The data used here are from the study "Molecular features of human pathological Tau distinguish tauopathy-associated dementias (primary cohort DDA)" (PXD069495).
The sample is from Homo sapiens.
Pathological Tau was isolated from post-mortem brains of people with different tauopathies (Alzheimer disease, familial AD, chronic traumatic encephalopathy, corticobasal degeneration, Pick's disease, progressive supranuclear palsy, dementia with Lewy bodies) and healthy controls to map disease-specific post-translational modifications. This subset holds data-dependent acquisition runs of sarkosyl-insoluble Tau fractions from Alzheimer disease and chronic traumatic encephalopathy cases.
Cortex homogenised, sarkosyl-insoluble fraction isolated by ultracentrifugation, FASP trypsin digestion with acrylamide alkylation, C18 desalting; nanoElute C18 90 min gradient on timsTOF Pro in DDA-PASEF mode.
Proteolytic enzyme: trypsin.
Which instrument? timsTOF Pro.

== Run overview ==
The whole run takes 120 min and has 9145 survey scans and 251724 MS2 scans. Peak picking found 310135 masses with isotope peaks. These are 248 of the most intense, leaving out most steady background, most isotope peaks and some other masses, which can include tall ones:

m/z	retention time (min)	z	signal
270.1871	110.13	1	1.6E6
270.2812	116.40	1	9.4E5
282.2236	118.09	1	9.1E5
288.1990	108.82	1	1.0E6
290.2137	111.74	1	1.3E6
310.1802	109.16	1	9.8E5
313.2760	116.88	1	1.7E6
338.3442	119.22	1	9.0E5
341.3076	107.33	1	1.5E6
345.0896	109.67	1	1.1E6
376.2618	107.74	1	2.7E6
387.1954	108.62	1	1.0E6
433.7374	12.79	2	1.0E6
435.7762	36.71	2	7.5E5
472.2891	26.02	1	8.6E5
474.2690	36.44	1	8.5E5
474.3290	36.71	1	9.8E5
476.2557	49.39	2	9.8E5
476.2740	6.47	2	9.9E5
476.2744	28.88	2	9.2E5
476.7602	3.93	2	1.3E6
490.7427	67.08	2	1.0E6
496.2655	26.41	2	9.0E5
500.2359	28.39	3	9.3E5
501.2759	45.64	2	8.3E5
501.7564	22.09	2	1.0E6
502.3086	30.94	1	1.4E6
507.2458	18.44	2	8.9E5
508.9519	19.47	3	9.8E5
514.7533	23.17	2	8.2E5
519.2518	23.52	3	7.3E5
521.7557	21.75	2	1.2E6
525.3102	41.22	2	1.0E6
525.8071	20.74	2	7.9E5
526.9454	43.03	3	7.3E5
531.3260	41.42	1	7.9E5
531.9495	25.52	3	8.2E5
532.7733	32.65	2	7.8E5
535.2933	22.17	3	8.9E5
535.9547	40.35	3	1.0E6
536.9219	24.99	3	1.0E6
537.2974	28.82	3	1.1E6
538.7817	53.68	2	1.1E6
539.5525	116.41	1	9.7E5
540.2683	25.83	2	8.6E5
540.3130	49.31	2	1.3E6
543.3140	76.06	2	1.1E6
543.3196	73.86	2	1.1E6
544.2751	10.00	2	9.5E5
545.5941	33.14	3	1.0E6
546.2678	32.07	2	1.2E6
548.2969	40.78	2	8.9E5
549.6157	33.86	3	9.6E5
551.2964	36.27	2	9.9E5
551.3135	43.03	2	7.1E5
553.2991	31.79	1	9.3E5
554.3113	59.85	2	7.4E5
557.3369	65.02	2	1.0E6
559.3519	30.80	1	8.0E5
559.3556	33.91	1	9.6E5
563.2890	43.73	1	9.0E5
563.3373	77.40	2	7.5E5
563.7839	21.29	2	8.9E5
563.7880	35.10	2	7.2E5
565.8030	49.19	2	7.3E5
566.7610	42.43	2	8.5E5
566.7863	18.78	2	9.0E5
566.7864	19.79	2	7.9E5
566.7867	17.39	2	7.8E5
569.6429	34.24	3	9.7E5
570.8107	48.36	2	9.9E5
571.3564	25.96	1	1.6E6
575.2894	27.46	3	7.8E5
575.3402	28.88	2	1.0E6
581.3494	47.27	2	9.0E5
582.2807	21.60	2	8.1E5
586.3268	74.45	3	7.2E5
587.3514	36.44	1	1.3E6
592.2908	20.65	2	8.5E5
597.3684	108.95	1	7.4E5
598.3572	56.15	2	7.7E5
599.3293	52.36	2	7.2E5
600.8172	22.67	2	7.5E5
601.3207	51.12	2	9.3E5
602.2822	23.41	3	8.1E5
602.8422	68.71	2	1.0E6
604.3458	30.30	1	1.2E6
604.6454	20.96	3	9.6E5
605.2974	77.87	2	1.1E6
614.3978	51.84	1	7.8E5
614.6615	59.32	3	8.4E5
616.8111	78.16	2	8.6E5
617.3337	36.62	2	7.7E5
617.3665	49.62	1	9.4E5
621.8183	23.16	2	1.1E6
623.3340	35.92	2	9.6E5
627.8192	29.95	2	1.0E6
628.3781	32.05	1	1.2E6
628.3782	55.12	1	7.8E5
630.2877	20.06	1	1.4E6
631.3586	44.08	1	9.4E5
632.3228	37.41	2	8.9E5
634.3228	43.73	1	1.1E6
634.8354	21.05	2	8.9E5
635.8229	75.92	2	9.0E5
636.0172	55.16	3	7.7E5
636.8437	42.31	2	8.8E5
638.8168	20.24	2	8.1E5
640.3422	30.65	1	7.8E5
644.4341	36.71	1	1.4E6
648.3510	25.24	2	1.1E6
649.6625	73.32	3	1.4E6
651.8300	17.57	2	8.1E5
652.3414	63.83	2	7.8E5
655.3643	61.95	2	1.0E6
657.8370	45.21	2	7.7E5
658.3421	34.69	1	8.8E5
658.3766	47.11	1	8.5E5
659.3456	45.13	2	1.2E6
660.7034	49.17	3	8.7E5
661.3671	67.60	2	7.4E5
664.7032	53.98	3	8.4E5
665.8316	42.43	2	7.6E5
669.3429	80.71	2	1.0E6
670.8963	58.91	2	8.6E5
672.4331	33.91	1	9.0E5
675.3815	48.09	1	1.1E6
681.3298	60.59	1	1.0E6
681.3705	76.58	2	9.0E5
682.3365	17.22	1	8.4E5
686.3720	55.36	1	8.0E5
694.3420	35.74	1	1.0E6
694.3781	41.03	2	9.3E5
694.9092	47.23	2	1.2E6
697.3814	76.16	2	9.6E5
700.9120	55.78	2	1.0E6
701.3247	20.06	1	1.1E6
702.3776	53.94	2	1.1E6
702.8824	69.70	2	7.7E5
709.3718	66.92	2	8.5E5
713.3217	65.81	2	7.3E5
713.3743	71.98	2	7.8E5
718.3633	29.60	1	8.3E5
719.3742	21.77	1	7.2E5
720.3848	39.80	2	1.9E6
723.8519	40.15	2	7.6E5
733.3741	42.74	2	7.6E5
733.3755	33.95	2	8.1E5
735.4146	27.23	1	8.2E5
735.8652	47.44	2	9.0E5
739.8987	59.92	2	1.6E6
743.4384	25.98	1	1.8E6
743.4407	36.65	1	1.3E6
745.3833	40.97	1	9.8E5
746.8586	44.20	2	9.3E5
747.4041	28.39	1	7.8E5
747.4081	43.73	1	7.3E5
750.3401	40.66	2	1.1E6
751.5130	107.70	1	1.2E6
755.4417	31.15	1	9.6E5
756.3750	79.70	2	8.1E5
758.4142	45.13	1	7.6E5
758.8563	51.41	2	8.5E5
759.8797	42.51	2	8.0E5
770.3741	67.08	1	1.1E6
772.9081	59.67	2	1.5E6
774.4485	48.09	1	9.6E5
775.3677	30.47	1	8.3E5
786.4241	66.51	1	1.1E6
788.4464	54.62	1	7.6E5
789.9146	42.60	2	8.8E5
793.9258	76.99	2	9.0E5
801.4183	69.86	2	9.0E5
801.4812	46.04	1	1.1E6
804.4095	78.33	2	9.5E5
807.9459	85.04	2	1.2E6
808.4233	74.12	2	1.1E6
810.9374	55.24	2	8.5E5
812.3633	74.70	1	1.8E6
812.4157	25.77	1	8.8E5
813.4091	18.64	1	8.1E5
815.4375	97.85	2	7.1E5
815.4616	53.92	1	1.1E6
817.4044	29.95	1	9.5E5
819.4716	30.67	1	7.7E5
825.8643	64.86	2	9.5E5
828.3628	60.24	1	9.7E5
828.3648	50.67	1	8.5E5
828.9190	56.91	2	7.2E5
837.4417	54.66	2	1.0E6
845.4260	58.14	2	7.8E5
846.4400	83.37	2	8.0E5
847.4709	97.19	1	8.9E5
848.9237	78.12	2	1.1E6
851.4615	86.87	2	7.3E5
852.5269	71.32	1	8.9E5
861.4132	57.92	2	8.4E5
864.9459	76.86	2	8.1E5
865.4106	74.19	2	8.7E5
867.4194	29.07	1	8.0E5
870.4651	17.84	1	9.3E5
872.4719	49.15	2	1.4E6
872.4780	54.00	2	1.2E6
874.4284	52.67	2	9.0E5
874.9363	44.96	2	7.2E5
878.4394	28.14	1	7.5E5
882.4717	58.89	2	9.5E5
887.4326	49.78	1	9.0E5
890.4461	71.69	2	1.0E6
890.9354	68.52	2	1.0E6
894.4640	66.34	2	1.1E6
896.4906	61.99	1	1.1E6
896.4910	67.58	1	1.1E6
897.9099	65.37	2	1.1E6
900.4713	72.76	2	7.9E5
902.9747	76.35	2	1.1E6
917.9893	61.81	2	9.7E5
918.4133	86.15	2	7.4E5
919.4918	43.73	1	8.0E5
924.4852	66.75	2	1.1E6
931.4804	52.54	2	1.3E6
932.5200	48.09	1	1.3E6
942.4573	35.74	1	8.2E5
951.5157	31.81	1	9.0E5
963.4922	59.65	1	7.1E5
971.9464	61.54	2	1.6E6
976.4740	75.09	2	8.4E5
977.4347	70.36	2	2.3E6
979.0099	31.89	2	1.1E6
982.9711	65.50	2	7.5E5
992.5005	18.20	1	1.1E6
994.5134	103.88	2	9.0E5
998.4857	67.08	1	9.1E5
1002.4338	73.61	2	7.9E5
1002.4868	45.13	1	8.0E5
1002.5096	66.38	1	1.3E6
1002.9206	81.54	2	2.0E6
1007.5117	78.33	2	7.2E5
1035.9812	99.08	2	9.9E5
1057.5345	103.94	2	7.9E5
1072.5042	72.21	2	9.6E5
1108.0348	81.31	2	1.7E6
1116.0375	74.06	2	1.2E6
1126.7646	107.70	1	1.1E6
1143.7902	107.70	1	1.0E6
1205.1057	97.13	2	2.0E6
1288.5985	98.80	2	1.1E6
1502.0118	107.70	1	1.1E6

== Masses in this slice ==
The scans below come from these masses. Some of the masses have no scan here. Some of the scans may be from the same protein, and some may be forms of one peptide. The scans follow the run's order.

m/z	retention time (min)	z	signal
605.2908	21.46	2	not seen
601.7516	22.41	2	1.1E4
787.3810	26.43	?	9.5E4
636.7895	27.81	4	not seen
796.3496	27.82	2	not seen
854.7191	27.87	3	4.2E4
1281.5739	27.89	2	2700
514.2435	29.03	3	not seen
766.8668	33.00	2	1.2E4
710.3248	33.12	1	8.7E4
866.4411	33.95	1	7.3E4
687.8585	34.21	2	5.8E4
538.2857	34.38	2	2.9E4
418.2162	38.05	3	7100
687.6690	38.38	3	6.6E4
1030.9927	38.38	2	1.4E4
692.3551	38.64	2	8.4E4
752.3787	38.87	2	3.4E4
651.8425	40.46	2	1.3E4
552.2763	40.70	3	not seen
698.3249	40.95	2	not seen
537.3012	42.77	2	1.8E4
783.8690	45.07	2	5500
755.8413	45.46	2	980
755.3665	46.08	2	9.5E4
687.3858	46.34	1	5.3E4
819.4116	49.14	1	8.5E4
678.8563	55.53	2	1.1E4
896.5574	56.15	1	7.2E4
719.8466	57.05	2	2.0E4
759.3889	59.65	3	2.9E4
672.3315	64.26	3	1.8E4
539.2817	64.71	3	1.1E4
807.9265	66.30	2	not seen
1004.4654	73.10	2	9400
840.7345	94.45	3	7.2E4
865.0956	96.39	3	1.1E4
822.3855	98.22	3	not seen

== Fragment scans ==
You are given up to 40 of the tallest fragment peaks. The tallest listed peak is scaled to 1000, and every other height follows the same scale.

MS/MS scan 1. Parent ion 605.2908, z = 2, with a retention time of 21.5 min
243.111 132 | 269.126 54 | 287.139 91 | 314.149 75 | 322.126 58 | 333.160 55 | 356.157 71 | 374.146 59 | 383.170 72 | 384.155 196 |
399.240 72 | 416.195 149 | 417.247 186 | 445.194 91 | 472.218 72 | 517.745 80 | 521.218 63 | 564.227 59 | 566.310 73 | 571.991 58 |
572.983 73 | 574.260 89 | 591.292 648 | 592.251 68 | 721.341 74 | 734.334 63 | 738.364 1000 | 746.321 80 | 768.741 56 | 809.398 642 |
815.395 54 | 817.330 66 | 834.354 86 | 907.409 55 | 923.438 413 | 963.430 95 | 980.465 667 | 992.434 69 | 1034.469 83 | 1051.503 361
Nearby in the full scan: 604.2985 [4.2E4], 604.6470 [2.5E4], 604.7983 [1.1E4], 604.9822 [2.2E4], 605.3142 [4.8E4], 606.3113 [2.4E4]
Putative IDs: {"SAAGNAFC[Propionamide]QAAK": "99%"}
Matched peaks:
417.25	y(4)
591.29	y(5)
738.36	y(6)
809.40	y(7)
923.44	y(8)
980.47	y(9)
1051.50	y(10)
287.14	b(4)
472.22	b(6)
992.43	b(10)
399.24	y(4)-H2O
574.26	y(5)-NH3
721.34	y(6)-NH3
963.43	y(9)-NH3
1034.47	y(10)-NH3
517.75	y(10)-NH3²⁺
269.13	b(4)-H2O
383.17	b(5)-H2O
384.16	b(5)-NH3
243.11	int AGN
314.15	int AAGN
322.13	int FC[Propionamide]
521.22	int AFC[Propionamide]Q

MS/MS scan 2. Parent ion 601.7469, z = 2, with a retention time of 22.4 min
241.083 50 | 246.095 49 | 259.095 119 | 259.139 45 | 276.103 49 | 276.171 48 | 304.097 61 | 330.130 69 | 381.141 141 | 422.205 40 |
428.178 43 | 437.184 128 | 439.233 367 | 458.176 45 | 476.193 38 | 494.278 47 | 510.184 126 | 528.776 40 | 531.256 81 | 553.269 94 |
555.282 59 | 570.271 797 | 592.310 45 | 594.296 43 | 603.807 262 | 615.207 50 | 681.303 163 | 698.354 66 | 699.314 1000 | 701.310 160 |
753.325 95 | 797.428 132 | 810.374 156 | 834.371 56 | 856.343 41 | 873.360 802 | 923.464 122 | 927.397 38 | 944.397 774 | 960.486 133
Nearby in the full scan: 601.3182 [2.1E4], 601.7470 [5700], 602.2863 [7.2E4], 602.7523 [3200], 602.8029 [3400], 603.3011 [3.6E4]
Putative IDs: {"EEAC[Propionamide]EMYTR": "99%"}
Matched peaks:
439.23	y(3)
570.27	y(4)
699.31	y(5)
873.36	y(6)
437.18	y(6)²⁺
944.40	y(7)
259.10	b(2)
330.13	b(3)
259.14	y(2)-NH3
422.21	y(3)-NH3
681.30	y(5)-H2O
856.34	y(6)-NH3
428.18	y(6)-H2O²⁺
241.08	b(2)-H2O
615.21	b(5)-H2O
276.10	int C[Propionamide]E-CO
304.10	int C[Propionamide]E

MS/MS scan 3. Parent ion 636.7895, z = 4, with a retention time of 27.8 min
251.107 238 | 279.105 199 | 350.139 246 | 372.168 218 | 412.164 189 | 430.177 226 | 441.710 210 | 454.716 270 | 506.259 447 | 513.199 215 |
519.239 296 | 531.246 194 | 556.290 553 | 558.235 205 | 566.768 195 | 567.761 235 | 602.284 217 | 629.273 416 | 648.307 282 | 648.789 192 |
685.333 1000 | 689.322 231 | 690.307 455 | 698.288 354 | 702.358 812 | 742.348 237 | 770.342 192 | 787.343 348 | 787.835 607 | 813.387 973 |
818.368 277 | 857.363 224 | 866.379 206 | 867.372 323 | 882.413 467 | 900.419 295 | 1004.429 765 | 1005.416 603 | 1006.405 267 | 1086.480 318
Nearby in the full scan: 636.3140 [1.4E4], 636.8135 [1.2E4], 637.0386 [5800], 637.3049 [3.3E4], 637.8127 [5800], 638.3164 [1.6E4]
Putative IDs: {"AIAHYEQSADYYKGEES[Dehydrated]NSSANK": "50%", "AIAHYEQSADYYKGEESNS[Dehydrated]SANK": "10%", "AIAHYEQSADYYKGEESNSS[Dehydrated]ANK": "10%", "AIAHYEQSADYYKGEE[Dehydrated]SNSSANK": "10%", "anything else": "20%"}
The doubt is over which residue is modified.
Matched peaks under the best match:
506.26	y(5)
689.32	y(7)
818.37	y(8)
1004.43	y(10)
566.77	y(11)²⁺
648.31	y(12)²⁺
787.34	y(14)²⁺
866.38	y(16)²⁺
556.29	b(5)
685.33	b(6)
813.39	b(7)
900.42	b(8)
1086.48	b(10)
602.28	y(6)-H2O
857.36	y(16)-H2O²⁺
882.41	b(8)-H2O
441.71	b(8)-H2O²⁺
372.17	int AHY
513.20	int ADYY
558.24	int HYEQ

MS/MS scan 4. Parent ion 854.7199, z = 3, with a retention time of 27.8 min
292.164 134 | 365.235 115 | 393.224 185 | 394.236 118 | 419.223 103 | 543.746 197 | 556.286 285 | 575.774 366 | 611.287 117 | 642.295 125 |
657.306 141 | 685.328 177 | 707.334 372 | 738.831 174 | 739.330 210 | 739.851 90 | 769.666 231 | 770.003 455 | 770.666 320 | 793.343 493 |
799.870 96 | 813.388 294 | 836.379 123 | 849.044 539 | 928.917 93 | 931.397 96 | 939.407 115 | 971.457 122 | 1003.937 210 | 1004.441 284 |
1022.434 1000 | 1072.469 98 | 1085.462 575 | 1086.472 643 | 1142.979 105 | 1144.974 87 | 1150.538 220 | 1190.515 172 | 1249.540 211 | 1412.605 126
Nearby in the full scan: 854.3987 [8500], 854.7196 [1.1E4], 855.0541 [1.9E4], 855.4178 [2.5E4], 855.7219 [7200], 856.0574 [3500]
Putative IDs: {"AIAHYEQSADYYKGEESNSSANK": "99%"}
Matched peaks:
419.22	y(4)
707.33	y(7)
836.38	y(8)
1022.43	y(10)
1150.54	y(11)
575.77	y(11)²⁺
657.31	y(12)²⁺
738.83	y(13)²⁺
939.41	y(17)²⁺
1003.94	y(18)²⁺
1085.46	y(19)²⁺
769.67	y(20)³⁺
793.34	y(21)³⁺
393.22	b(4)
556.29	b(5)
685.33	b(6)
813.39	b(7)
971.46	b(9)
1086.47	b(10)
543.75	b(10)²⁺
1249.54	b(11)
1412.61	b(12)
1072.47	b(19)²⁺
1004.44	y(10)-H2O
1144.97	y(20)-H2O²⁺
1142.98	b(21)-NH3²⁺
849.04	parent-NH3³⁺
292.16	int YK
739.33	y(13)²⁺ M+1
770.00	y(20)³⁺ M+1

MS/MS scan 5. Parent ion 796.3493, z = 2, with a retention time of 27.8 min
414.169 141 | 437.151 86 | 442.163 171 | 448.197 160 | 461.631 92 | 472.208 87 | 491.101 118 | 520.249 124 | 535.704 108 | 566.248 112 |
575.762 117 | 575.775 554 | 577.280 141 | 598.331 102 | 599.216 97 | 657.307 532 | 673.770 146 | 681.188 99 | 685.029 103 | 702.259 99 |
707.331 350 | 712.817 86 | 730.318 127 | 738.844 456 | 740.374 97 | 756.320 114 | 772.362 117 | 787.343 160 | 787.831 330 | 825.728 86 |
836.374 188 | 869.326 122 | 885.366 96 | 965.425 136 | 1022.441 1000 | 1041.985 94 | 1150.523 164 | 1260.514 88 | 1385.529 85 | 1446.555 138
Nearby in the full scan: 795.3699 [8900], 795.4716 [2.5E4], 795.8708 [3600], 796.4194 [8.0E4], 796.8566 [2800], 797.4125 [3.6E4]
Relative to scan 4, the neutral mass is about 970.45 Da lighter. The peaks in common include scan 4's y(7), y(8), y(10), y(11), y(11)²⁺, y(12)²⁺ and y(13)²⁺. Shifted by that mass: that scan's b(12) to 442.16 (b(3) here).
Putative IDs: {"DYYKGEESNSSANK": "99%"}
Matched peaks:
707.33	y(7)
836.37	y(8)
965.43	y(9)
1022.44	y(10)
1150.52	y(11)
575.78	y(11)²⁺
657.31	y(12)²⁺
738.84	y(13)²⁺
442.16	b(3)
756.32	b(6)
885.37	b(7)
1260.51	b(11)
730.32	y(13)-NH3²⁺
414.17	a(3)
787.34	parent-H2O²⁺
787.83	parent-NH3²⁺

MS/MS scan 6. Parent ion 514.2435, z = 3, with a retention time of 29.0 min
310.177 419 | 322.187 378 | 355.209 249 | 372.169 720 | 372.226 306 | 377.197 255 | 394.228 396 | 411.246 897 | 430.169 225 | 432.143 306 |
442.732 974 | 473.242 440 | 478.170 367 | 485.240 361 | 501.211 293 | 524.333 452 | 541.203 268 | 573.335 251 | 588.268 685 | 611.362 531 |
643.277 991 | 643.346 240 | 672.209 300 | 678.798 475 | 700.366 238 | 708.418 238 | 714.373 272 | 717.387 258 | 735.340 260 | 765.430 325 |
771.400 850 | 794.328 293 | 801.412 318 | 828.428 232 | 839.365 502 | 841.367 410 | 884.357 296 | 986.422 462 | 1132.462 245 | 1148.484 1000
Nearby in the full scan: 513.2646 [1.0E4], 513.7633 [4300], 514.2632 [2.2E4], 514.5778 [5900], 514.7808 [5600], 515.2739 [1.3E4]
Putative IDs: {"AIAHYEQS[Dehydrated]ADYYK": "80%", "anything else": "20%"}
Matched peaks:
310.18	y(2)
473.24	y(3)
588.27	y(4)
1148.48	y(9)
643.28	y(10)²⁺
678.80	y(11)²⁺
735.34	y(12)²⁺
839.37	y(7)-NH3
322.19	int IAH
372.17	int AHY
501.21	int AHYE

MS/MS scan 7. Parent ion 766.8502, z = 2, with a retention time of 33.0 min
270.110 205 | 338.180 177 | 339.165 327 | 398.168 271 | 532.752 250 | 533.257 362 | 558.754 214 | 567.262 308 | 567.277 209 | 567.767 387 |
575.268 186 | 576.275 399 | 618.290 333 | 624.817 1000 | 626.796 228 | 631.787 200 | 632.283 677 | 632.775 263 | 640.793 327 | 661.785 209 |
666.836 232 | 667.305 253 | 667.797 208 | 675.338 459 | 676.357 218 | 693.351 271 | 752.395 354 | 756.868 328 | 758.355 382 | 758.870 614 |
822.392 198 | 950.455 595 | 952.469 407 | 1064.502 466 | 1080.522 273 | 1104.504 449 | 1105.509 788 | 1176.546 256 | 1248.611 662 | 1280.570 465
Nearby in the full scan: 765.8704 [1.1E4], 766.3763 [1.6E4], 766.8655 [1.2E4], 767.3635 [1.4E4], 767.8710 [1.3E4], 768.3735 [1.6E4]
Putative IDs: {"LLEAHEEQNSEAY": "99%"}
Matched peaks:
693.35	b(6)
822.39	b(7)
950.46	b(8)
1064.50	b(9)
532.75	b(9)²⁺
576.28	b(10)²⁺
1280.57	b(11)
640.79	b(11)²⁺
675.34	b(6)-H2O
338.18	b(6)-H2O²⁺
567.26	b(10)-H2O²⁺
567.77	b(10)-NH3²⁺
631.79	b(11)-H2O²⁺
632.28	b(11)-NH3²⁺
667.31	b(12)-H2O²⁺
667.80	b(12)-NH3²⁺

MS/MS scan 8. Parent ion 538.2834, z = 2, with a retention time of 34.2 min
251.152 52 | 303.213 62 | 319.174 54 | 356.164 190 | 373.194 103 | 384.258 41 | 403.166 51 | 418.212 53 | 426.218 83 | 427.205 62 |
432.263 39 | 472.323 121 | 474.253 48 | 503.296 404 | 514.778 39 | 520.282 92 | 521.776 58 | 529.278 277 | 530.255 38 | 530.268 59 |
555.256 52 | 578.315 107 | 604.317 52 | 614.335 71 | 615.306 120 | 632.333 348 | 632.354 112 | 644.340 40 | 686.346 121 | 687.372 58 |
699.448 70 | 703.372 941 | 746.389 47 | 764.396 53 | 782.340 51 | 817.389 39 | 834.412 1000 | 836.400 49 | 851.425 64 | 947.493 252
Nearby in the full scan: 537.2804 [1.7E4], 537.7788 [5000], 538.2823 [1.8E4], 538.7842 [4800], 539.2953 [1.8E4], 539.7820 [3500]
Putative IDs: {"QLMAEAEKR": "99%"}
Matched peaks:
303.21	y(2)
432.26	y(3)
503.30	y(4)
632.33	y(5)
703.37	y(6)
834.41	y(7)
947.49	y(8)
474.25	y(8)²⁺
373.19	b(3)
614.34	y(5)-H2O
615.31	y(5)-NH3
686.35	y(6)-NH3
817.39	y(7)-NH3
356.16	b(3)-NH3
426.22	b(4)-H2O
427.21	b(4)-NH3
555.26	b(5)-H2O
529.28	parent-H2O²⁺
403.17	int MAEA

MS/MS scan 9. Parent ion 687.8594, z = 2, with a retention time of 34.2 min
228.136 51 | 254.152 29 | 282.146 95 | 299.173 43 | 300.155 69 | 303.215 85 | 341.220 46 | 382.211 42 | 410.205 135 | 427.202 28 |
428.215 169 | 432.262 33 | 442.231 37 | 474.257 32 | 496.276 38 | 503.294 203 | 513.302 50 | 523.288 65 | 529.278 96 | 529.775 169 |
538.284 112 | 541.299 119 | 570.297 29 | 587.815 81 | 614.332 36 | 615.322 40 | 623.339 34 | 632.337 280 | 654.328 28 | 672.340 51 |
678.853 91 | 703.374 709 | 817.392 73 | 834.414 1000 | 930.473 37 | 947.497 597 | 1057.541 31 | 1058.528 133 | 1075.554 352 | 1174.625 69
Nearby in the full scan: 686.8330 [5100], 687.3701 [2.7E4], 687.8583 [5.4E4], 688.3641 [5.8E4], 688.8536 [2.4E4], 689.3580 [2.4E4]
Relative to scan 8, the neutral mass is about 299.15 Da heavier. The peaks in common include scan 8's y(2), y(3), y(4), y(5), y(6), y(7), y(8) and y(8)²⁺. Moved by the same mass: scan 8's b(3) to 672.34 (b(6) here).
Putative IDs: {"EAVQLMAEAEKR": "99%"}
Matched peaks:
303.22	y(2)
432.26	y(3)
503.29	y(4)
632.34	y(5)
703.37	y(6)
834.41	y(7)
947.50	y(8)
474.26	y(8)²⁺
1075.55	y(9)
538.28	y(9)²⁺
1174.63	y(10)
587.82	y(10)²⁺
623.34	y(11)²⁺
300.16	b(3)
428.22	b(4)
541.30	b(5)
672.34	b(6)
614.33	y(5)-H2O
817.39	y(7)-NH3
930.47	y(8)-NH3
1057.54	y(9)-H2O
1058.53	y(9)-NH3
529.28	y(9)-H2O²⁺
529.78	y(9)-NH3²⁺
282.15	b(3)-H2O
410.21	b(4)-H2O
523.29	b(5)-H2O
654.33	b(6)-H2O
513.30	a(5)
678.85	parent-H2O²⁺
228.14	int VQ
299.17	int AVQ
341.22	int VQL

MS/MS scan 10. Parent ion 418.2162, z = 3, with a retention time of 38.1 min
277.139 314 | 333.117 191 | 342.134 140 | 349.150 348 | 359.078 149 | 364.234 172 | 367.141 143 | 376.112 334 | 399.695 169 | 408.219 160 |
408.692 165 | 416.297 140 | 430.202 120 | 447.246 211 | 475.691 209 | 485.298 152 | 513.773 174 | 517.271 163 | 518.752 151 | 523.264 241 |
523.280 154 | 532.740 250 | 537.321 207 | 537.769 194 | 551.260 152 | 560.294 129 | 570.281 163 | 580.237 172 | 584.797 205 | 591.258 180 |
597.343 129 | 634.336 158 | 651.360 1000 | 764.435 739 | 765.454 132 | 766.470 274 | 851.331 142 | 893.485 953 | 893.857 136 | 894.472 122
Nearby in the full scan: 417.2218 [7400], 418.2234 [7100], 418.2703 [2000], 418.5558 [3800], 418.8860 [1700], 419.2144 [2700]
Putative IDs: {"LDMEINAYRK": "99%"}
Matched peaks:
537.32	y(4)
651.36	y(5)
764.44	y(6)
893.49	y(7)
447.25	y(7)²⁺
570.28	y(9)²⁺
634.34	y(5)-NH3
349.15	int NAY

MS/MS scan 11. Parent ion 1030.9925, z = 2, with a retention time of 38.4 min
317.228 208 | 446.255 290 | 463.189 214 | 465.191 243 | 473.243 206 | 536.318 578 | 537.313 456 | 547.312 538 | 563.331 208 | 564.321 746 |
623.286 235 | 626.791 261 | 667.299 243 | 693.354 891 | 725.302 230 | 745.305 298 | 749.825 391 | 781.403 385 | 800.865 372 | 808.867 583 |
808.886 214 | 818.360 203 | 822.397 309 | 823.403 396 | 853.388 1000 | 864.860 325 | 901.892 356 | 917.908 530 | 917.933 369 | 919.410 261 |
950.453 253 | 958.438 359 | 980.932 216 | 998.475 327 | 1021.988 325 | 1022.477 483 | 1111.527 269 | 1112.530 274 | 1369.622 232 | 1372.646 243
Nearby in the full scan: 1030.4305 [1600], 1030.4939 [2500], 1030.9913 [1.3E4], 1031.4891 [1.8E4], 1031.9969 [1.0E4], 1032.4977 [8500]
Compared with scan 7, this peptide measures about 528.28 Da heavier. Recurring here: that scan's b(6), b(7) and b(8).
Putative IDs: {"LLEAHEEQNSEAYTEAVK": "99%"}
Matched peaks:
446.26	y(4)
547.31	y(5)
781.40	y(7)
1111.53	y(10)
853.39	y(15)²⁺
917.91	y(16)²⁺
564.32	b(5)
693.35	b(6)
822.40	b(7)
950.45	b(8)
808.87	y(14)-H2O²⁺
667.30	b(12)-H2O²⁺
536.32	a(5)
1021.99	parent-H2O²⁺
1022.48	parent-NH3²⁺
1112.53	y(10) M+1

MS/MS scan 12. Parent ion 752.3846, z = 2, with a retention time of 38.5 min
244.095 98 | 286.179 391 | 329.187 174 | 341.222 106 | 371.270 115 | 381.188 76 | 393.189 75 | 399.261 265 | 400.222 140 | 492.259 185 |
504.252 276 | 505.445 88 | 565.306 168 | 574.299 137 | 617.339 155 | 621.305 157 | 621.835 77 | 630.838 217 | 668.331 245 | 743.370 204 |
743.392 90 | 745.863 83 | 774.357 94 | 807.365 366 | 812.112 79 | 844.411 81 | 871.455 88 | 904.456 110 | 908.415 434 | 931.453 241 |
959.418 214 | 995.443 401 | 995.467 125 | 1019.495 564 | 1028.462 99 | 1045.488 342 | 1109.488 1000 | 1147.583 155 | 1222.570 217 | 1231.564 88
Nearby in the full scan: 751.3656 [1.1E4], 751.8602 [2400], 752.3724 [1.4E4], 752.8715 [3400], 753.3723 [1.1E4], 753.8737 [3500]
Putative IDs: {"GADIKDC[Propionamide]LIGSGQR": "99%"}
Matched peaks:
504.25	y(5)
617.34	y(6)
904.46	y(8)
1019.50	y(9)
1147.58	y(10)
574.30	y(10)²⁺
630.84	y(11)²⁺
244.10	b(3)
774.36	b(7)
621.84	y(11)-H2O²⁺
743.37	parent-H2O²⁺

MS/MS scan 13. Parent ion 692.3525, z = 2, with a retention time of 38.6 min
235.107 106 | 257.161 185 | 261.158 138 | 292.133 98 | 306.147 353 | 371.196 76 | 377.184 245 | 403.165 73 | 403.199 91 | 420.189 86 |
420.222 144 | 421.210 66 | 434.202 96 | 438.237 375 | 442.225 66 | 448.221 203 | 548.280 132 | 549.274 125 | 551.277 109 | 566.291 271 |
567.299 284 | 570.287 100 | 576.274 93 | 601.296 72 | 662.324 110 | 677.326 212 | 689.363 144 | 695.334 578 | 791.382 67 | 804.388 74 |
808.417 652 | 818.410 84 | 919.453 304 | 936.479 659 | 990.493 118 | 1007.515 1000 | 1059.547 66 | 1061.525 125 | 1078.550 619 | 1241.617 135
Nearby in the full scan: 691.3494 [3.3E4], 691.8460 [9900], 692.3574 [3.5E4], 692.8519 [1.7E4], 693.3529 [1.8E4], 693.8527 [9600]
Putative IDs: {"AAYAAQLEQYQK": "99%"}
Matched peaks:
438.24	y(3)
566.29	y(4)
695.33	y(5)
808.42	y(6)
936.48	y(7)
1007.52	y(8)
1078.55	y(9)
1241.62	y(10)
306.15	b(3)
377.18	b(4)
448.22	b(5)
576.27	b(6)
689.36	b(7)
818.41	b(8)
257.16	y(2)-H2O
420.22	y(3)-H2O
421.21	y(3)-NH3
548.28	y(4)-H2O
549.27	y(4)-NH3
677.33	y(5)-H2O
791.38	y(6)-NH3
919.45	y(7)-NH3
990.49	y(8)-NH3
1061.53	y(9)-NH3
235.11	int AY
371.20	int QLE
420.19	int QYQ
434.20	int YAAQ

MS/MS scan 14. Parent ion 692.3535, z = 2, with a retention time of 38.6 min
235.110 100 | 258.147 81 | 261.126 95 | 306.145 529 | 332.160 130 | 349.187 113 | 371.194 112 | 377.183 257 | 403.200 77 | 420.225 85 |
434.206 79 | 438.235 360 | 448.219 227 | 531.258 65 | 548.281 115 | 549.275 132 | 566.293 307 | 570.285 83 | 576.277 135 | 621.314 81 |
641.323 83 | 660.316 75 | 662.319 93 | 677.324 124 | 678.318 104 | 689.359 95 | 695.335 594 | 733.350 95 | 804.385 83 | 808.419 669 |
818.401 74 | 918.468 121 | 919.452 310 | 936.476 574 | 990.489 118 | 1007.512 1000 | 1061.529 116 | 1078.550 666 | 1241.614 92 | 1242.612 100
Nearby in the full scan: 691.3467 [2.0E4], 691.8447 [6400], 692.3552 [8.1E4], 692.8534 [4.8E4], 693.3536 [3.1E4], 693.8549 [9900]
Same precursor as scan 13 and at about the same time. Recurring here: that scan's y(3), y(4), y(5), y(6), y(7), y(8), y(9) and y(10).
Putative IDs: {"AAYAAQLEQYQK": "99%"}
Matched peaks:
438.24	y(3)
566.29	y(4)
695.34	y(5)
808.42	y(6)
936.48	y(7)
1007.51	y(8)
1078.55	y(9)
1241.61	y(10)
621.31	y(10)²⁺
306.15	b(3)
377.18	b(4)
448.22	b(5)
576.28	b(6)
689.36	b(7)
818.40	b(8)
258.15	y(2)-NH3
420.23	y(3)-H2O
548.28	y(4)-H2O
677.32	y(5)-H2O
918.47	y(7)-H2O
919.45	y(7)-NH3
990.49	y(8)-NH3
1061.53	y(9)-NH3
349.19	a(4)
371.19	int QLE
434.21	int YAAQ
1242.61	y(10) M+1

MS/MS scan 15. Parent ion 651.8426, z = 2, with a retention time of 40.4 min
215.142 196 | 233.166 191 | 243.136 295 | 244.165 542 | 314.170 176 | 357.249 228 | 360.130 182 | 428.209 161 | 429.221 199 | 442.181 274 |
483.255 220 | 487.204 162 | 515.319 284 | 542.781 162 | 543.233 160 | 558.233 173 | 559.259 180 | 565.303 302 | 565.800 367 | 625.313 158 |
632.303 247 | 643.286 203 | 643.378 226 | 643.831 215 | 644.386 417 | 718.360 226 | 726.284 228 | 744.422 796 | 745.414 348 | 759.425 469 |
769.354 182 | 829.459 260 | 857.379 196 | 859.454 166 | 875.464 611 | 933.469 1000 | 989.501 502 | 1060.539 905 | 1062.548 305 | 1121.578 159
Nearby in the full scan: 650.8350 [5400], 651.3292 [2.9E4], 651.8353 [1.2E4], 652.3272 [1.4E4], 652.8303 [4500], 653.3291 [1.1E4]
Putative IDs: {"LEANMTQSALPK": "99%"}
Matched peaks:
244.17	y(2)
357.25	y(3)
515.32	y(5)
643.38	y(6)
744.42	y(7)
875.46	y(8)
989.50	y(9)
1060.54	y(10)
243.14	b(2)
314.17	b(3)
428.21	b(4)
559.26	b(5)
643.29	b(6)-NH3
857.38	b(8)-H2O
215.14	a(2)

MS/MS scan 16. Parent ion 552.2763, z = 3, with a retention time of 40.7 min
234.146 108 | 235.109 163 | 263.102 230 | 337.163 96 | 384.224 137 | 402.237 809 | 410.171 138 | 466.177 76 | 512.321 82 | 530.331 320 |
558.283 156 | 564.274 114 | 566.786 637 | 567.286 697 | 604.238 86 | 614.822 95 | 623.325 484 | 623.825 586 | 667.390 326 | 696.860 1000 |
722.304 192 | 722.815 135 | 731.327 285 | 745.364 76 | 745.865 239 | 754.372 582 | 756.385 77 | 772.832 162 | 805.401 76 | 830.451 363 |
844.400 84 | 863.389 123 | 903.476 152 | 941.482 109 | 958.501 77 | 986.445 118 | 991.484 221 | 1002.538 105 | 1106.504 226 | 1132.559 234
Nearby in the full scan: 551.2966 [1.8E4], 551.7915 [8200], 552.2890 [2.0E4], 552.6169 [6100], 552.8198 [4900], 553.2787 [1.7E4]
Putative IDs: {"FDFLC[Propionamide]QYHKPASK": "99%"}
Matched peaks:
234.15	y(2)
402.24	y(4)
530.33	y(5)
667.39	y(6)
830.45	y(7)
1132.56	y(9)
566.79	y(9)²⁺
623.33	y(10)²⁺
696.86	y(11)²⁺
754.37	y(12)²⁺
263.10	b(2)
410.17	b(3)
384.22	y(4)-H2O
512.32	y(5)-H2O
941.48	y(8)-NH3
745.36	y(12)-H2O²⁺
745.87	y(12)-NH3²⁺
235.11	a(2)
466.18	int C[Propionamide]QY
567.29	y(9)²⁺ M+1
623.83	y(10)²⁺ M+1

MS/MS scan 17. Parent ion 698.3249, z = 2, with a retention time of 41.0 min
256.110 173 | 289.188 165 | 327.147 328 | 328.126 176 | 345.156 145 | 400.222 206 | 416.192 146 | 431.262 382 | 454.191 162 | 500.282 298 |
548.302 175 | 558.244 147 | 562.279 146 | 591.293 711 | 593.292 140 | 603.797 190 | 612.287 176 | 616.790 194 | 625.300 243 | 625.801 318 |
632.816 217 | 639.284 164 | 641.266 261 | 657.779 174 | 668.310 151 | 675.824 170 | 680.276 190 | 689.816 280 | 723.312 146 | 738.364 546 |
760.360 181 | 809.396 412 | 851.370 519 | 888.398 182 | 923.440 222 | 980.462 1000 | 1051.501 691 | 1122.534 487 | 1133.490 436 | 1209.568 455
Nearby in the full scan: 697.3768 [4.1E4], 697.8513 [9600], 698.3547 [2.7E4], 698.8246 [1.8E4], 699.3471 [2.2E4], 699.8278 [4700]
Against scan 1, the neutral mass is about 186.07 Da heavier. Recurring here: that scan's y(5), y(6), y(7), y(8), y(9) and y(10).
Putative IDs: {"WSAAGNAFC[Propionamide]QAAK": "99%"}
Matched peaks:
289.19	y(3)
591.29	y(5)
738.36	y(6)
809.40	y(7)
923.44	y(8)
980.46	y(9)
1051.50	y(10)
1122.53	y(11)
1209.57	y(12)
345.16	b(3)
416.19	b(4)
400.22	y(4)-NH3
256.11	b(2)-H2O
327.15	b(3)-H2O
641.27	b(7)-NH3
689.82	parent-NH3²⁺

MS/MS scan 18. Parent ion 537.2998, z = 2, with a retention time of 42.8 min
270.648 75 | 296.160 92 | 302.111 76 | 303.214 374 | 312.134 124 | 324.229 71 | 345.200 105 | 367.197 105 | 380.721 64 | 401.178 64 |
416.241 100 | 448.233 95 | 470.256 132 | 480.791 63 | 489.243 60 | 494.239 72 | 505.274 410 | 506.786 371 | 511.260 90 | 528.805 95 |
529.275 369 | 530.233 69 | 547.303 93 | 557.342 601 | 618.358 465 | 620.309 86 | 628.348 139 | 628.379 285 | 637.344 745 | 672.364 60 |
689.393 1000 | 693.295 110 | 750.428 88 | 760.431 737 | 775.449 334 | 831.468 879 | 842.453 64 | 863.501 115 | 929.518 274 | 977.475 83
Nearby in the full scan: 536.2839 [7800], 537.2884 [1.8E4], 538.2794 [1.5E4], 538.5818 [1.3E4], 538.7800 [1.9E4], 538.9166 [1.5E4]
Putative IDs: {"ELAAALSDKR": "99%"}
Matched peaks:
303.21	y(2)
505.27	y(4)
618.36	y(5)
689.39	y(6)
345.20	y(6)²⁺
760.43	y(7)
380.72	y(7)²⁺
831.47	y(8)
416.24	y(8)²⁺
672.36	y(6)-NH3
296.16	b(3)-H2O
367.20	b(4)-H2O

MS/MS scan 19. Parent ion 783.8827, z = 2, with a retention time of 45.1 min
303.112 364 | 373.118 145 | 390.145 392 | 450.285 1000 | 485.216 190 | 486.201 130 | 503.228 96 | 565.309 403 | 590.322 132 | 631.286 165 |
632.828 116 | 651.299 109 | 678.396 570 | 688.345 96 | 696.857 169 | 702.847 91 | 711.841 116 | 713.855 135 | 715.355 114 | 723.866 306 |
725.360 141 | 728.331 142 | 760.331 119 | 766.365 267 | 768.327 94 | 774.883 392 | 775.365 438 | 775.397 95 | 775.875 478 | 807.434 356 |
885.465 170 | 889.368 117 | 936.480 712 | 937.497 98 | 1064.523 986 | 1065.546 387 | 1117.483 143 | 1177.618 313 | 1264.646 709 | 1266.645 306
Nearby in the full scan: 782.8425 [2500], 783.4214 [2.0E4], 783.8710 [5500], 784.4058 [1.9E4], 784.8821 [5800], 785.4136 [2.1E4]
Putative IDs: {"C[Propionamide]QSLQEELDFRK": "99%"}
Matched peaks:
450.29	y(3)
565.31	y(4)
678.40	y(5)
807.43	y(6)
936.48	y(7)
1064.52	y(8)
1177.62	y(9)
1264.65	y(10)
632.83	y(10)²⁺
696.86	y(11)²⁺
303.11	b(2)
390.15	b(3)
503.23	b(4)
631.29	b(5)
760.33	b(6)
889.37	b(7)
1117.48	b(9)
688.35	y(11)-NH3²⁺
373.12	b(3)-NH3
485.22	b(4)-H2O
486.20	b(4)-NH3
774.88	parent-H2O²⁺
775.37	parent-NH3²⁺

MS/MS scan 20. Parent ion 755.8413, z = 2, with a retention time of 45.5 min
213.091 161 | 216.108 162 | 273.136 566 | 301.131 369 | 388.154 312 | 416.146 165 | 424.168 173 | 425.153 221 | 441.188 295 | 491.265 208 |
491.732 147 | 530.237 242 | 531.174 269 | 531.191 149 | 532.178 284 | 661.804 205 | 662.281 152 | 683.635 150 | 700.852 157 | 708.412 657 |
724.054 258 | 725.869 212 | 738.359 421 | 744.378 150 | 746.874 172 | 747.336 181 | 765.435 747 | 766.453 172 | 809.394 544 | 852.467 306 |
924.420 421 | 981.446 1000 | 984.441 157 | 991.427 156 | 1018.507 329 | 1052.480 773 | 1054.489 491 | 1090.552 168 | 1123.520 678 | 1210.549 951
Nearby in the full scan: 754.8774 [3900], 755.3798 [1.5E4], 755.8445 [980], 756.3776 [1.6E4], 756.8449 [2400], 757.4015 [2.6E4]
Putative IDs: {"NWSAAGN[Deamidated]AFC[Propionamide]QAAK": "99%"}
Matched peaks:
738.36	y(6)
809.39	y(7)
924.42	y(8)
981.45	y(9)
1052.48	y(10)
1123.52	y(11)
1210.55	y(12)
301.13	b(2)
530.24	b(5)
441.19	b(4)-H2O
273.14	a(2)
747.34	parent-NH3²⁺

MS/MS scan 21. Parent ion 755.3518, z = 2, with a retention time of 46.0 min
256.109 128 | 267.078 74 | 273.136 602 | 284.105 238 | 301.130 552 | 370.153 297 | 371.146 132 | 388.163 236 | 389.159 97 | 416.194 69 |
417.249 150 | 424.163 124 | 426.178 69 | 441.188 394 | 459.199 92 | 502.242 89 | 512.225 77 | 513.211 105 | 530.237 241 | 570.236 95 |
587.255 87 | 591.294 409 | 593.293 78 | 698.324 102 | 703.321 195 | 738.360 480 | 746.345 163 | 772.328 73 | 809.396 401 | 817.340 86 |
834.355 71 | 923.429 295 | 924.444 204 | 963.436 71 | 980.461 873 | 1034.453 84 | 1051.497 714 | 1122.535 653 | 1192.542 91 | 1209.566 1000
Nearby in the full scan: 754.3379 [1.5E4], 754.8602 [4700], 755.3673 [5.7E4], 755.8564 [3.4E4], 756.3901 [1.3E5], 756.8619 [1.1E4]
Relative to scan 20, the neutral mass is about 0.98 Da lighter. Shared peaks include that scan's b(2), b(5), y(6) and y(7). Moved by the same mass: that scan's y(8) to 923.43, y(9) to 980.46, y(10) to 1051.50, y(11) to 1122.54, y(12) to 1209.57.
Putative IDs: {"NWSAAGNAFC[Propionamide]QAAK": "99%"}
Matched peaks:
417.25	y(4)
591.29	y(5)
738.36	y(6)
809.40	y(7)
923.43	y(8)
980.46	y(9)
1051.50	y(10)
1122.54	y(11)
1209.57	y(12)
698.32	y(13)²⁺
301.13	b(2)
388.16	b(3)
459.20	b(4)
530.24	b(5)
587.26	b(6)
772.33	b(8)
963.44	y(9)-NH3
1192.54	y(12)-NH3
284.11	b(2)-NH3
370.15	b(3)-H2O
441.19	b(4)-H2O
512.23	b(5)-H2O
513.21	b(5)-NH3
570.24	b(6)-NH3
273.14	a(2)
502.24	a(5)
746.35	parent-H2O²⁺
416.19	int WSAA

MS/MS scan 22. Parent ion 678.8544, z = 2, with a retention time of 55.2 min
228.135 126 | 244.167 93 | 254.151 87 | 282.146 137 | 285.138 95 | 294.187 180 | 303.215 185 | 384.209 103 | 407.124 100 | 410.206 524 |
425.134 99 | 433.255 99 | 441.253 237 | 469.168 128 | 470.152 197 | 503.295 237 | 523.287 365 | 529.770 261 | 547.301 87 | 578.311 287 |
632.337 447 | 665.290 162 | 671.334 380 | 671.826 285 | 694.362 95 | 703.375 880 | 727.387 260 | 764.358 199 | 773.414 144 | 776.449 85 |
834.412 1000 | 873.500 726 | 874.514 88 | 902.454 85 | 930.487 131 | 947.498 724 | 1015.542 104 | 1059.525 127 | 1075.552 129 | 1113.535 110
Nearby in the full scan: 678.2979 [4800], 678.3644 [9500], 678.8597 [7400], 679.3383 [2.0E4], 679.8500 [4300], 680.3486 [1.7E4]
Relative to scan 9, the neutral mass is about 18.01 Da lighter. Recurring here: scan 9's y(2), y(4), y(5), y(6), y(7), y(8) and y(9). Shifted by that mass: that scan's b(3) to 282.15, b(4) to 410.21, b(5) to 523.29.
Putative IDs: {"[Glu->pyro-Glu]-EAVQLMAEAEKR": "75%", "anything else": "25%"}
Matched peaks:
303.22	y(2)
503.30	y(4)
632.34	y(5)
703.38	y(6)
834.41	y(7)
947.50	y(8)
1075.55	y(9)
282.15	b(3)
410.21	b(4)
523.29	b(5)
529.77	y(9)-NH3²⁺
254.15	a(3)
228.14	int VQ

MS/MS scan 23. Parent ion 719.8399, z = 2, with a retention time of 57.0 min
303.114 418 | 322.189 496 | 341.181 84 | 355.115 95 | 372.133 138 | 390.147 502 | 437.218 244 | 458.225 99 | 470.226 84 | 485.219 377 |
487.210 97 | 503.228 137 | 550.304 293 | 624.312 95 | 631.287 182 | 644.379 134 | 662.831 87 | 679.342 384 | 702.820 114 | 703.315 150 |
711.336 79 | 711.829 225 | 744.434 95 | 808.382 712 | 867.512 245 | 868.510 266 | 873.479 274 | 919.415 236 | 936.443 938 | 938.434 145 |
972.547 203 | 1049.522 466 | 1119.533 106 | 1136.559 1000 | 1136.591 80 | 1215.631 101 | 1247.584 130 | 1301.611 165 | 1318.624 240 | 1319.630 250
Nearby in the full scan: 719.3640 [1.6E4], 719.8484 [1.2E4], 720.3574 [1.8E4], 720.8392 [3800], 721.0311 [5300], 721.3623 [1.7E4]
Relative to scan 19, the neutral mass is about 128.09 Da lighter. Shared peaks include that scan's b(2), b(3), b(4) and b(5). Moved by the same mass: scan 19's y(4) to 437.22 (y(3) here), y(5) to 550.30 (y(4) here), y(6) to 679.34 (y(5) here), y(7) to 808.38 (y(6) here), y(8) to 936.44 (y(7) here).
Putative IDs: {"C[Propionamide]QSLQEELDFR": "99%"}
Matched peaks:
322.19	y(2)
437.22	y(3)
550.30	y(4)
679.34	y(5)
808.38	y(6)
936.44	y(7)
1049.52	y(8)
1136.56	y(9)
303.11	b(2)
390.15	b(3)
503.23	b(4)
631.29	b(5)
919.42	y(7)-NH3
1119.53	y(9)-NH3
1247.58	y(10)-NH3
372.13	b(3)-H2O
485.22	b(4)-H2O
711.34	parent-NH3²⁺
458.23	int SLQE

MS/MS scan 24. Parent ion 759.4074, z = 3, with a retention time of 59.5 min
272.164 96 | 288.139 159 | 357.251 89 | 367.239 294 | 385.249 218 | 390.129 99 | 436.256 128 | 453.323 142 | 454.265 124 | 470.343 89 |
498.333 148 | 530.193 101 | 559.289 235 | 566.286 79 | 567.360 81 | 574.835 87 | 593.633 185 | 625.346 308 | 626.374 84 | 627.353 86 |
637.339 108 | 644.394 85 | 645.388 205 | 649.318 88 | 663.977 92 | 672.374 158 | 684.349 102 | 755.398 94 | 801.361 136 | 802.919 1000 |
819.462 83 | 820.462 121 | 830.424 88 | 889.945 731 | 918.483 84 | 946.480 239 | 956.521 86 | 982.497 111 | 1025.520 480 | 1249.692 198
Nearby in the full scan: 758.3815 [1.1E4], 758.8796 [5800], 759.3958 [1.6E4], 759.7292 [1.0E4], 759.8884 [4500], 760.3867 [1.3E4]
Putative IDs: {"LLSALC[Propionamide]PEEPPVHSSAQIVSK": "90%"}
Matched peaks:
645.39	y(6)
819.46	y(8)
956.52	y(9)
1249.69	y(12)
625.35	y(12)²⁺
802.92	y(15)²⁺
889.95	y(16)²⁺
946.48	y(17)²⁺
1025.52	y(19)²⁺
385.25	b(4)
498.33	b(5)
672.37	b(6)
367.24	b(4)-H2O
357.25	a(4)
288.14	int LC[Propionamide]
530.19	int C[Propionamide]PEE
649.32	int PEEPPV

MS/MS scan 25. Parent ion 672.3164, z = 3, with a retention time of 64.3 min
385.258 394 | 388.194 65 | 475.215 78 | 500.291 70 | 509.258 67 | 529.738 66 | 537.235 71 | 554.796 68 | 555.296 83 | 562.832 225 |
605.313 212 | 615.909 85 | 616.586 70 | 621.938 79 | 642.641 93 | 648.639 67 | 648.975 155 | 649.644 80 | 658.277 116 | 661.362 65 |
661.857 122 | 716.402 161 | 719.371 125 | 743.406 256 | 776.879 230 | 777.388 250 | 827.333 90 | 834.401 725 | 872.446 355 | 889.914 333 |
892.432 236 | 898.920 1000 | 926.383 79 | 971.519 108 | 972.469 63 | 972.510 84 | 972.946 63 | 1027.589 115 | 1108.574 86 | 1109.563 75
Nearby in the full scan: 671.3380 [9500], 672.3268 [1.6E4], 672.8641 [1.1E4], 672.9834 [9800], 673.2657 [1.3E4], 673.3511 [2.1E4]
Putative IDs: {"AFEDDDITHVEGSVDPIR": "99%"}
Matched peaks:
385.26	y(3)
500.29	y(4)
743.41	y(7)
872.45	y(8)
971.52	y(9)
1108.57	y(10)
554.80	y(10)²⁺
605.31	y(11)²⁺
661.86	y(12)²⁺
719.37	y(13)²⁺
776.88	y(14)²⁺
834.40	y(15)²⁺
898.92	y(16)²⁺
972.47	y(17)²⁺
648.64	y(17)³⁺
889.91	y(16)-H2O²⁺
555.30	y(10)²⁺ M+1

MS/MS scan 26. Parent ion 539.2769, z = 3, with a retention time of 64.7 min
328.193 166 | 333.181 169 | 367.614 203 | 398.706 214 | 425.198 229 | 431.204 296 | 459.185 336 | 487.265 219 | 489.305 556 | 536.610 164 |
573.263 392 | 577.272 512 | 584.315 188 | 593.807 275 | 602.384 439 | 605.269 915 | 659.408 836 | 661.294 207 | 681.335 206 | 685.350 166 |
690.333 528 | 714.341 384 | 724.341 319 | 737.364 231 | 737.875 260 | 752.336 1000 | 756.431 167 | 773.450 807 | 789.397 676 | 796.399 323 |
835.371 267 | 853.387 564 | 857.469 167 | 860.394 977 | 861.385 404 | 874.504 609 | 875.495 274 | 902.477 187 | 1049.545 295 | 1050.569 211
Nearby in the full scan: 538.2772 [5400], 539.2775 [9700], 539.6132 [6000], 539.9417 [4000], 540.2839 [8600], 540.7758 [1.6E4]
Putative IDs: {"AALC[Propionamide]HFIVDELN[Deamidated]AK": "95%"}
Matched peaks:
333.18	y(3)
690.33	y(6)
789.40	y(7)
902.48	y(8)
1049.55	y(9)
593.81	y(10)²⁺
737.36	y(12)²⁺
714.34	b(6)

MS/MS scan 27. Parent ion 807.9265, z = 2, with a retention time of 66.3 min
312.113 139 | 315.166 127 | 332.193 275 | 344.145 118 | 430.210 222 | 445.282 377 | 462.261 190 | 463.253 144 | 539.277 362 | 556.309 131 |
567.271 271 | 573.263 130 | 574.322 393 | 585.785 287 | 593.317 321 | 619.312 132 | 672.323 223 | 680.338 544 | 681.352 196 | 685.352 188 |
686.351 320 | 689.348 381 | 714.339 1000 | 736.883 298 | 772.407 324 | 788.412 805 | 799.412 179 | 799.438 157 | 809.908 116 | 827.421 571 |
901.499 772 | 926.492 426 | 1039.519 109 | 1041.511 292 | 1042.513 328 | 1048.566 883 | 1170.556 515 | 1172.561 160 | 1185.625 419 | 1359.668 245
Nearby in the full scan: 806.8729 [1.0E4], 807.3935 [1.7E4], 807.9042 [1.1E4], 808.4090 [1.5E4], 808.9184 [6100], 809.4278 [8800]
Against scan 26, this peptide measures about 0.97 Da lighter. Recurring here: that scan's b(6). Moved by the same mass, divided by the ion's charge: scan 26's y(6) to 689.35, y(7) to 788.41, y(8) to 901.50, y(9) to 1048.57, y(10)²⁺ to 593.32.
Putative IDs: {"AALC[Propionamide]HFIVDELNAK": "99%"}
Matched peaks:
332.19	y(3)
445.28	y(4)
574.32	y(5)
689.35	y(6)
788.41	y(7)
901.50	y(8)
1048.57	y(9)
1185.63	y(10)
593.32	y(10)²⁺
1359.67	y(11)
680.34	y(11)²⁺
736.88	y(12)²⁺
772.41	y(13)²⁺
430.21	b(4)
567.27	b(5)
714.34	b(6)
827.42	b(7)
926.49	b(8)
1041.51	b(9)
1170.56	b(10)
585.79	b(10)²⁺
315.17	y(3)-NH3
556.31	y(5)-H2O
672.32	y(6)-NH3
539.28	a(5)
799.41	parent-NH3²⁺
312.11	int C[Propionamide]H
344.15	int VDE
1042.51	b(9) M+1

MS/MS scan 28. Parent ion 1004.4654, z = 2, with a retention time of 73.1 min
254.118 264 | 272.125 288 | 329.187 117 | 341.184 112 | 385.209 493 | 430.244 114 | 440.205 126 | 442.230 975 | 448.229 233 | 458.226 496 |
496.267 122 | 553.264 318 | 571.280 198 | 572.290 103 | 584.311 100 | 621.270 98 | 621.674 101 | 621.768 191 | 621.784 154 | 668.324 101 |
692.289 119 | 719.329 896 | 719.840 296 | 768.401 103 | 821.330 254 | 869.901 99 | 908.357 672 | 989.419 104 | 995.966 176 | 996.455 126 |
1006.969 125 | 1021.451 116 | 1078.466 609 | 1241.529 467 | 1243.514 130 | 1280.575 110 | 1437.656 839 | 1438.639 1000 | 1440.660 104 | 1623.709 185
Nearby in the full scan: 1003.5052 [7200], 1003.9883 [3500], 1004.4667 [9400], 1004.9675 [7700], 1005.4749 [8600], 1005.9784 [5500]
Putative IDs: {"[Acetyl]-ATGLGEPVYGLSEDEGESR": "99%"}
Matched peaks:
692.29	y(6)
821.33	y(7)
908.36	y(8)
1021.45	y(9)
1078.47	y(10)
1241.53	y(11)
621.27	y(11)²⁺
1437.66	y(13)
719.33	y(13)²⁺
1623.71	y(15)
272.13	b(3)
385.21	b(4)
442.23	b(5)
571.28	b(6)
668.32	b(7)
254.12	b(3)-H2O
553.26	b(6)-H2O

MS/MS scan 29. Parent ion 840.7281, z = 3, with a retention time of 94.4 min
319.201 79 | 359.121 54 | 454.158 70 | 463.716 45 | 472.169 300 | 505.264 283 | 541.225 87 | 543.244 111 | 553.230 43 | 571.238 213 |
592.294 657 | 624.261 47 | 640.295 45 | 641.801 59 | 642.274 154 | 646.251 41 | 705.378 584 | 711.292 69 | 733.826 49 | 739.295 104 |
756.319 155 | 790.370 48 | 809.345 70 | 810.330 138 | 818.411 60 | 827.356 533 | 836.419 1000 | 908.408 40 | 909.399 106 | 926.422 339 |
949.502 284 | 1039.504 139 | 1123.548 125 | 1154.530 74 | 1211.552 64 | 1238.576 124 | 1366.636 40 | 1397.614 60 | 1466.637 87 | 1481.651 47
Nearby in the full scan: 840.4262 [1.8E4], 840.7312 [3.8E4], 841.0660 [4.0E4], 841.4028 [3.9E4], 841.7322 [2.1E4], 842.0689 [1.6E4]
Putative IDs: unidentified

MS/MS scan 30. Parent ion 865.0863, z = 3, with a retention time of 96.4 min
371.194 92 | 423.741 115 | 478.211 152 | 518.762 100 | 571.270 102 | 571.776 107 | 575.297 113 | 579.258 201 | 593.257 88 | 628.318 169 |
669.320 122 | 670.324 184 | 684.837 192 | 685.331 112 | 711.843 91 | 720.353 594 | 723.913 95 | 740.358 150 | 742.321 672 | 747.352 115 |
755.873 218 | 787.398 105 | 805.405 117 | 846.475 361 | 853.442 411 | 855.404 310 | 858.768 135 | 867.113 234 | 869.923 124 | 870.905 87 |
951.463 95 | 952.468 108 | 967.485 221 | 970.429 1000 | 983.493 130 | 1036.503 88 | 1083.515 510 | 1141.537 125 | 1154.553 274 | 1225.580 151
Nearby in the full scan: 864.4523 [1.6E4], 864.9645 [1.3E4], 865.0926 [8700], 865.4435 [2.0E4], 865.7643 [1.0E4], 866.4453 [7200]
Putative IDs: {"KADPQEAINC[Propionamide]LNAAIDIYTDMGR": "99%"}
Matched peaks:
478.21	y(4)
579.26	y(5)
742.32	y(6)
855.40	y(7)
970.43	y(8)
1083.52	y(9)
1154.55	y(10)
1225.58	y(11)
670.32	y(12)²⁺
870.91	y(15)²⁺
669.32	b(6)
740.36	b(7)
853.44	b(8)
967.49	b(9)
1141.54	b(10)
571.27	b(10)²⁺
684.84	b(12)²⁺
720.35	b(13)²⁺
755.87	b(14)²⁺
869.92	b(16)²⁺
711.84	b(13)-NH3²⁺
747.35	b(14)-NH3²⁺
371.19	int AAID
571.78	b(10)²⁺ M+1

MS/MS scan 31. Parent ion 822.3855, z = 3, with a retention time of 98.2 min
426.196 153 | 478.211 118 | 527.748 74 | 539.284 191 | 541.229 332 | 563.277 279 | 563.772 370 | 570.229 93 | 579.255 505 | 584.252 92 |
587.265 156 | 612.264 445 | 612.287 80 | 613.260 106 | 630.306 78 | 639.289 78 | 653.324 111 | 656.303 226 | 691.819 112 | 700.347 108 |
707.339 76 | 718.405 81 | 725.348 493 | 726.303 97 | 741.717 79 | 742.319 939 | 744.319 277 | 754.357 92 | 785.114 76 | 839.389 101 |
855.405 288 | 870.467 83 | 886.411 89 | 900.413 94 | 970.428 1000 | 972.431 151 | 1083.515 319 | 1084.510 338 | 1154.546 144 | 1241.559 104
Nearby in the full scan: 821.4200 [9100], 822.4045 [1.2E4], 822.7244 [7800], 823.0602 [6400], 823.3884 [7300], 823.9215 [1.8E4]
Against scan 30, this peptide measures about 128.10 Da lighter. The peaks in common include scan 30's y(4), y(5), y(6), y(7), y(8), y(9) and y(10). Shifted by that mass: that scan's b(6) to 541.23 (b(5) here), b(7) to 612.26 (b(6) here), b(8) to 725.35 (b(7) here), b(9) to 839.39 (b(8) here).
Putative IDs: {"ADPQEAINC[Propionamide]LNAAIDIYTDMGR": "99%"}
Matched peaks:
478.21	y(4)
579.26	y(5)
742.32	y(6)
855.41	y(7)
970.43	y(8)
1083.52	y(9)
1154.55	y(10)
541.23	b(5)
612.26	b(6)
725.35	b(7)
839.39	b(8)
707.34	b(7)-H2O
426.20	int PQEA
539.28	int PQEAI
653.32	int PQEAIN
1084.51	y(9) M+1

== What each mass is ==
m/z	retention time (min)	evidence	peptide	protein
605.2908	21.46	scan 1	SAAGNAFC[Propionamide]QAAK	NAPB
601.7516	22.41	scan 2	EEAC[Propionamide]EMYTR	NAPB
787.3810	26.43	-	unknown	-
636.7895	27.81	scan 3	AIAHYEQSADYYKGEES[Dehydrated]NSSANK (uncertain)	NAPB (or a close relative), if the peptide is right
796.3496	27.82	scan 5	DYYKGEESNSSANK	NAPB (or a close relative)
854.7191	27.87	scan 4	AIAHYEQSADYYKGEESNSSANK	NAPB (or a close relative)
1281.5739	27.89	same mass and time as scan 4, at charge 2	AIAHYEQSADYYKGEESNSSANK	NAPB (or a close relative)
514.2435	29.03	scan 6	AIAHYEQS[Dehydrated]ADYYK (uncertain)	NAPB (or a close relative), if the peptide is right
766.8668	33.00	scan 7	LLEAHEEQNSEAY	NAPB
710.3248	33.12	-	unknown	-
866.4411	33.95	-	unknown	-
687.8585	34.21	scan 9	EAVQLMAEAEKR	NAPB
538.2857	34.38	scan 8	QLMAEAEKR	NAPB
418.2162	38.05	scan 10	LDMEINAYRK	LMNB2
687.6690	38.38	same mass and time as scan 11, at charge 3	LLEAHEEQNSEAYTEAVK	NAPB
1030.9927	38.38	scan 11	LLEAHEEQNSEAYTEAVK	NAPB
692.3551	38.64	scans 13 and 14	AAYAAQLEQYQK	NAPB
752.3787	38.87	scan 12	GADIKDC[Propionamide]LIGSGQR	EIF2B3
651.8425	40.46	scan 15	LEANMTQSALPK	OLA1
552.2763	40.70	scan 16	FDFLC[Propionamide]QYHKPASK	OLA1
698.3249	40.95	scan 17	WSAAGNAFC[Propionamide]QAAK	NAPB
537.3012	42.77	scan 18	ELAAALSDKR	LMNB2
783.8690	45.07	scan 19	C[Propionamide]QSLQEELDFRK	LMNB2
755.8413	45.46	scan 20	NWSAAGN[Deamidated]AFC[Propionamide]QAAK	NAPB
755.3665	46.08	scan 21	NWSAAGNAFC[Propionamide]QAAK	NAPB
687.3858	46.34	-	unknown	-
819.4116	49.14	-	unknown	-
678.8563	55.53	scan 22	[Glu->pyro-Glu]-EAVQLMAEAEKR (uncertain)	NAPB, if the peptide is right
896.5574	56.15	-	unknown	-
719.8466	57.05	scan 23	C[Propionamide]QSLQEELDFR	LMNB2
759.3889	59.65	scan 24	LLSALC[Propionamide]PEEPPVHSSAQIVSK	EIF2B3
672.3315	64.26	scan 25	AFEDDDITHVEGSVDPIR	OLA1
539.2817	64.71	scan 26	AALC[Propionamide]HFIVDELN[Deamidated]AK	NAPB
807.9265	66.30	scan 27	AALC[Propionamide]HFIVDELNAK	NAPB
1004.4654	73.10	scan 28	[Acetyl]-ATGLGEPVYGLSEDEGESR	NEDD4L
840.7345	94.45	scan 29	unknown	-
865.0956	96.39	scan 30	KADPQEAINC[Propionamide]LNAAIDIYTDMGR	NAPB
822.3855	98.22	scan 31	ADPQEAINC[Propionamide]LNAAIDIYTDMGR	NAPB

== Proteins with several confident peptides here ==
- Scans 1, 2, 4, 5, 7, 8, 9, 11, 13, 14, 17, 20, 21, 26, 27, 30 and 31: 14 peptides of Beta-soluble NSF attachment protein (NAPB, Q9H115). These scans cover residues 9-20, 39-47, 57-70, 94-116, 141-163, 169-180, 209-222 and 247-264 of its 298 residues. 2 of the peptides could also come from a close relative. Scans 3, 6 and 22 may belong here too.
- Scans 10, 18, 19 and 23: 4 peptides of Lamin-B2 (LMNB2, Q03252). These scans cover residues 162-171, 212-223 and 384-393 of its 620 residues.
- Scans 12 and 24: 2 peptides of Translation initiation factor eIF2B subunit gamma (EIF2B3, Q9NR50). These scans cover residues 329-349 and 418-431 of its 452 residues.
- Scans 15, 16 and 25: 3 peptides of Obg-like ATPase 1 (OLA1, Q9NTK5). These scans cover residues 71-83, 126-143 and 283-294 of its 396 residues.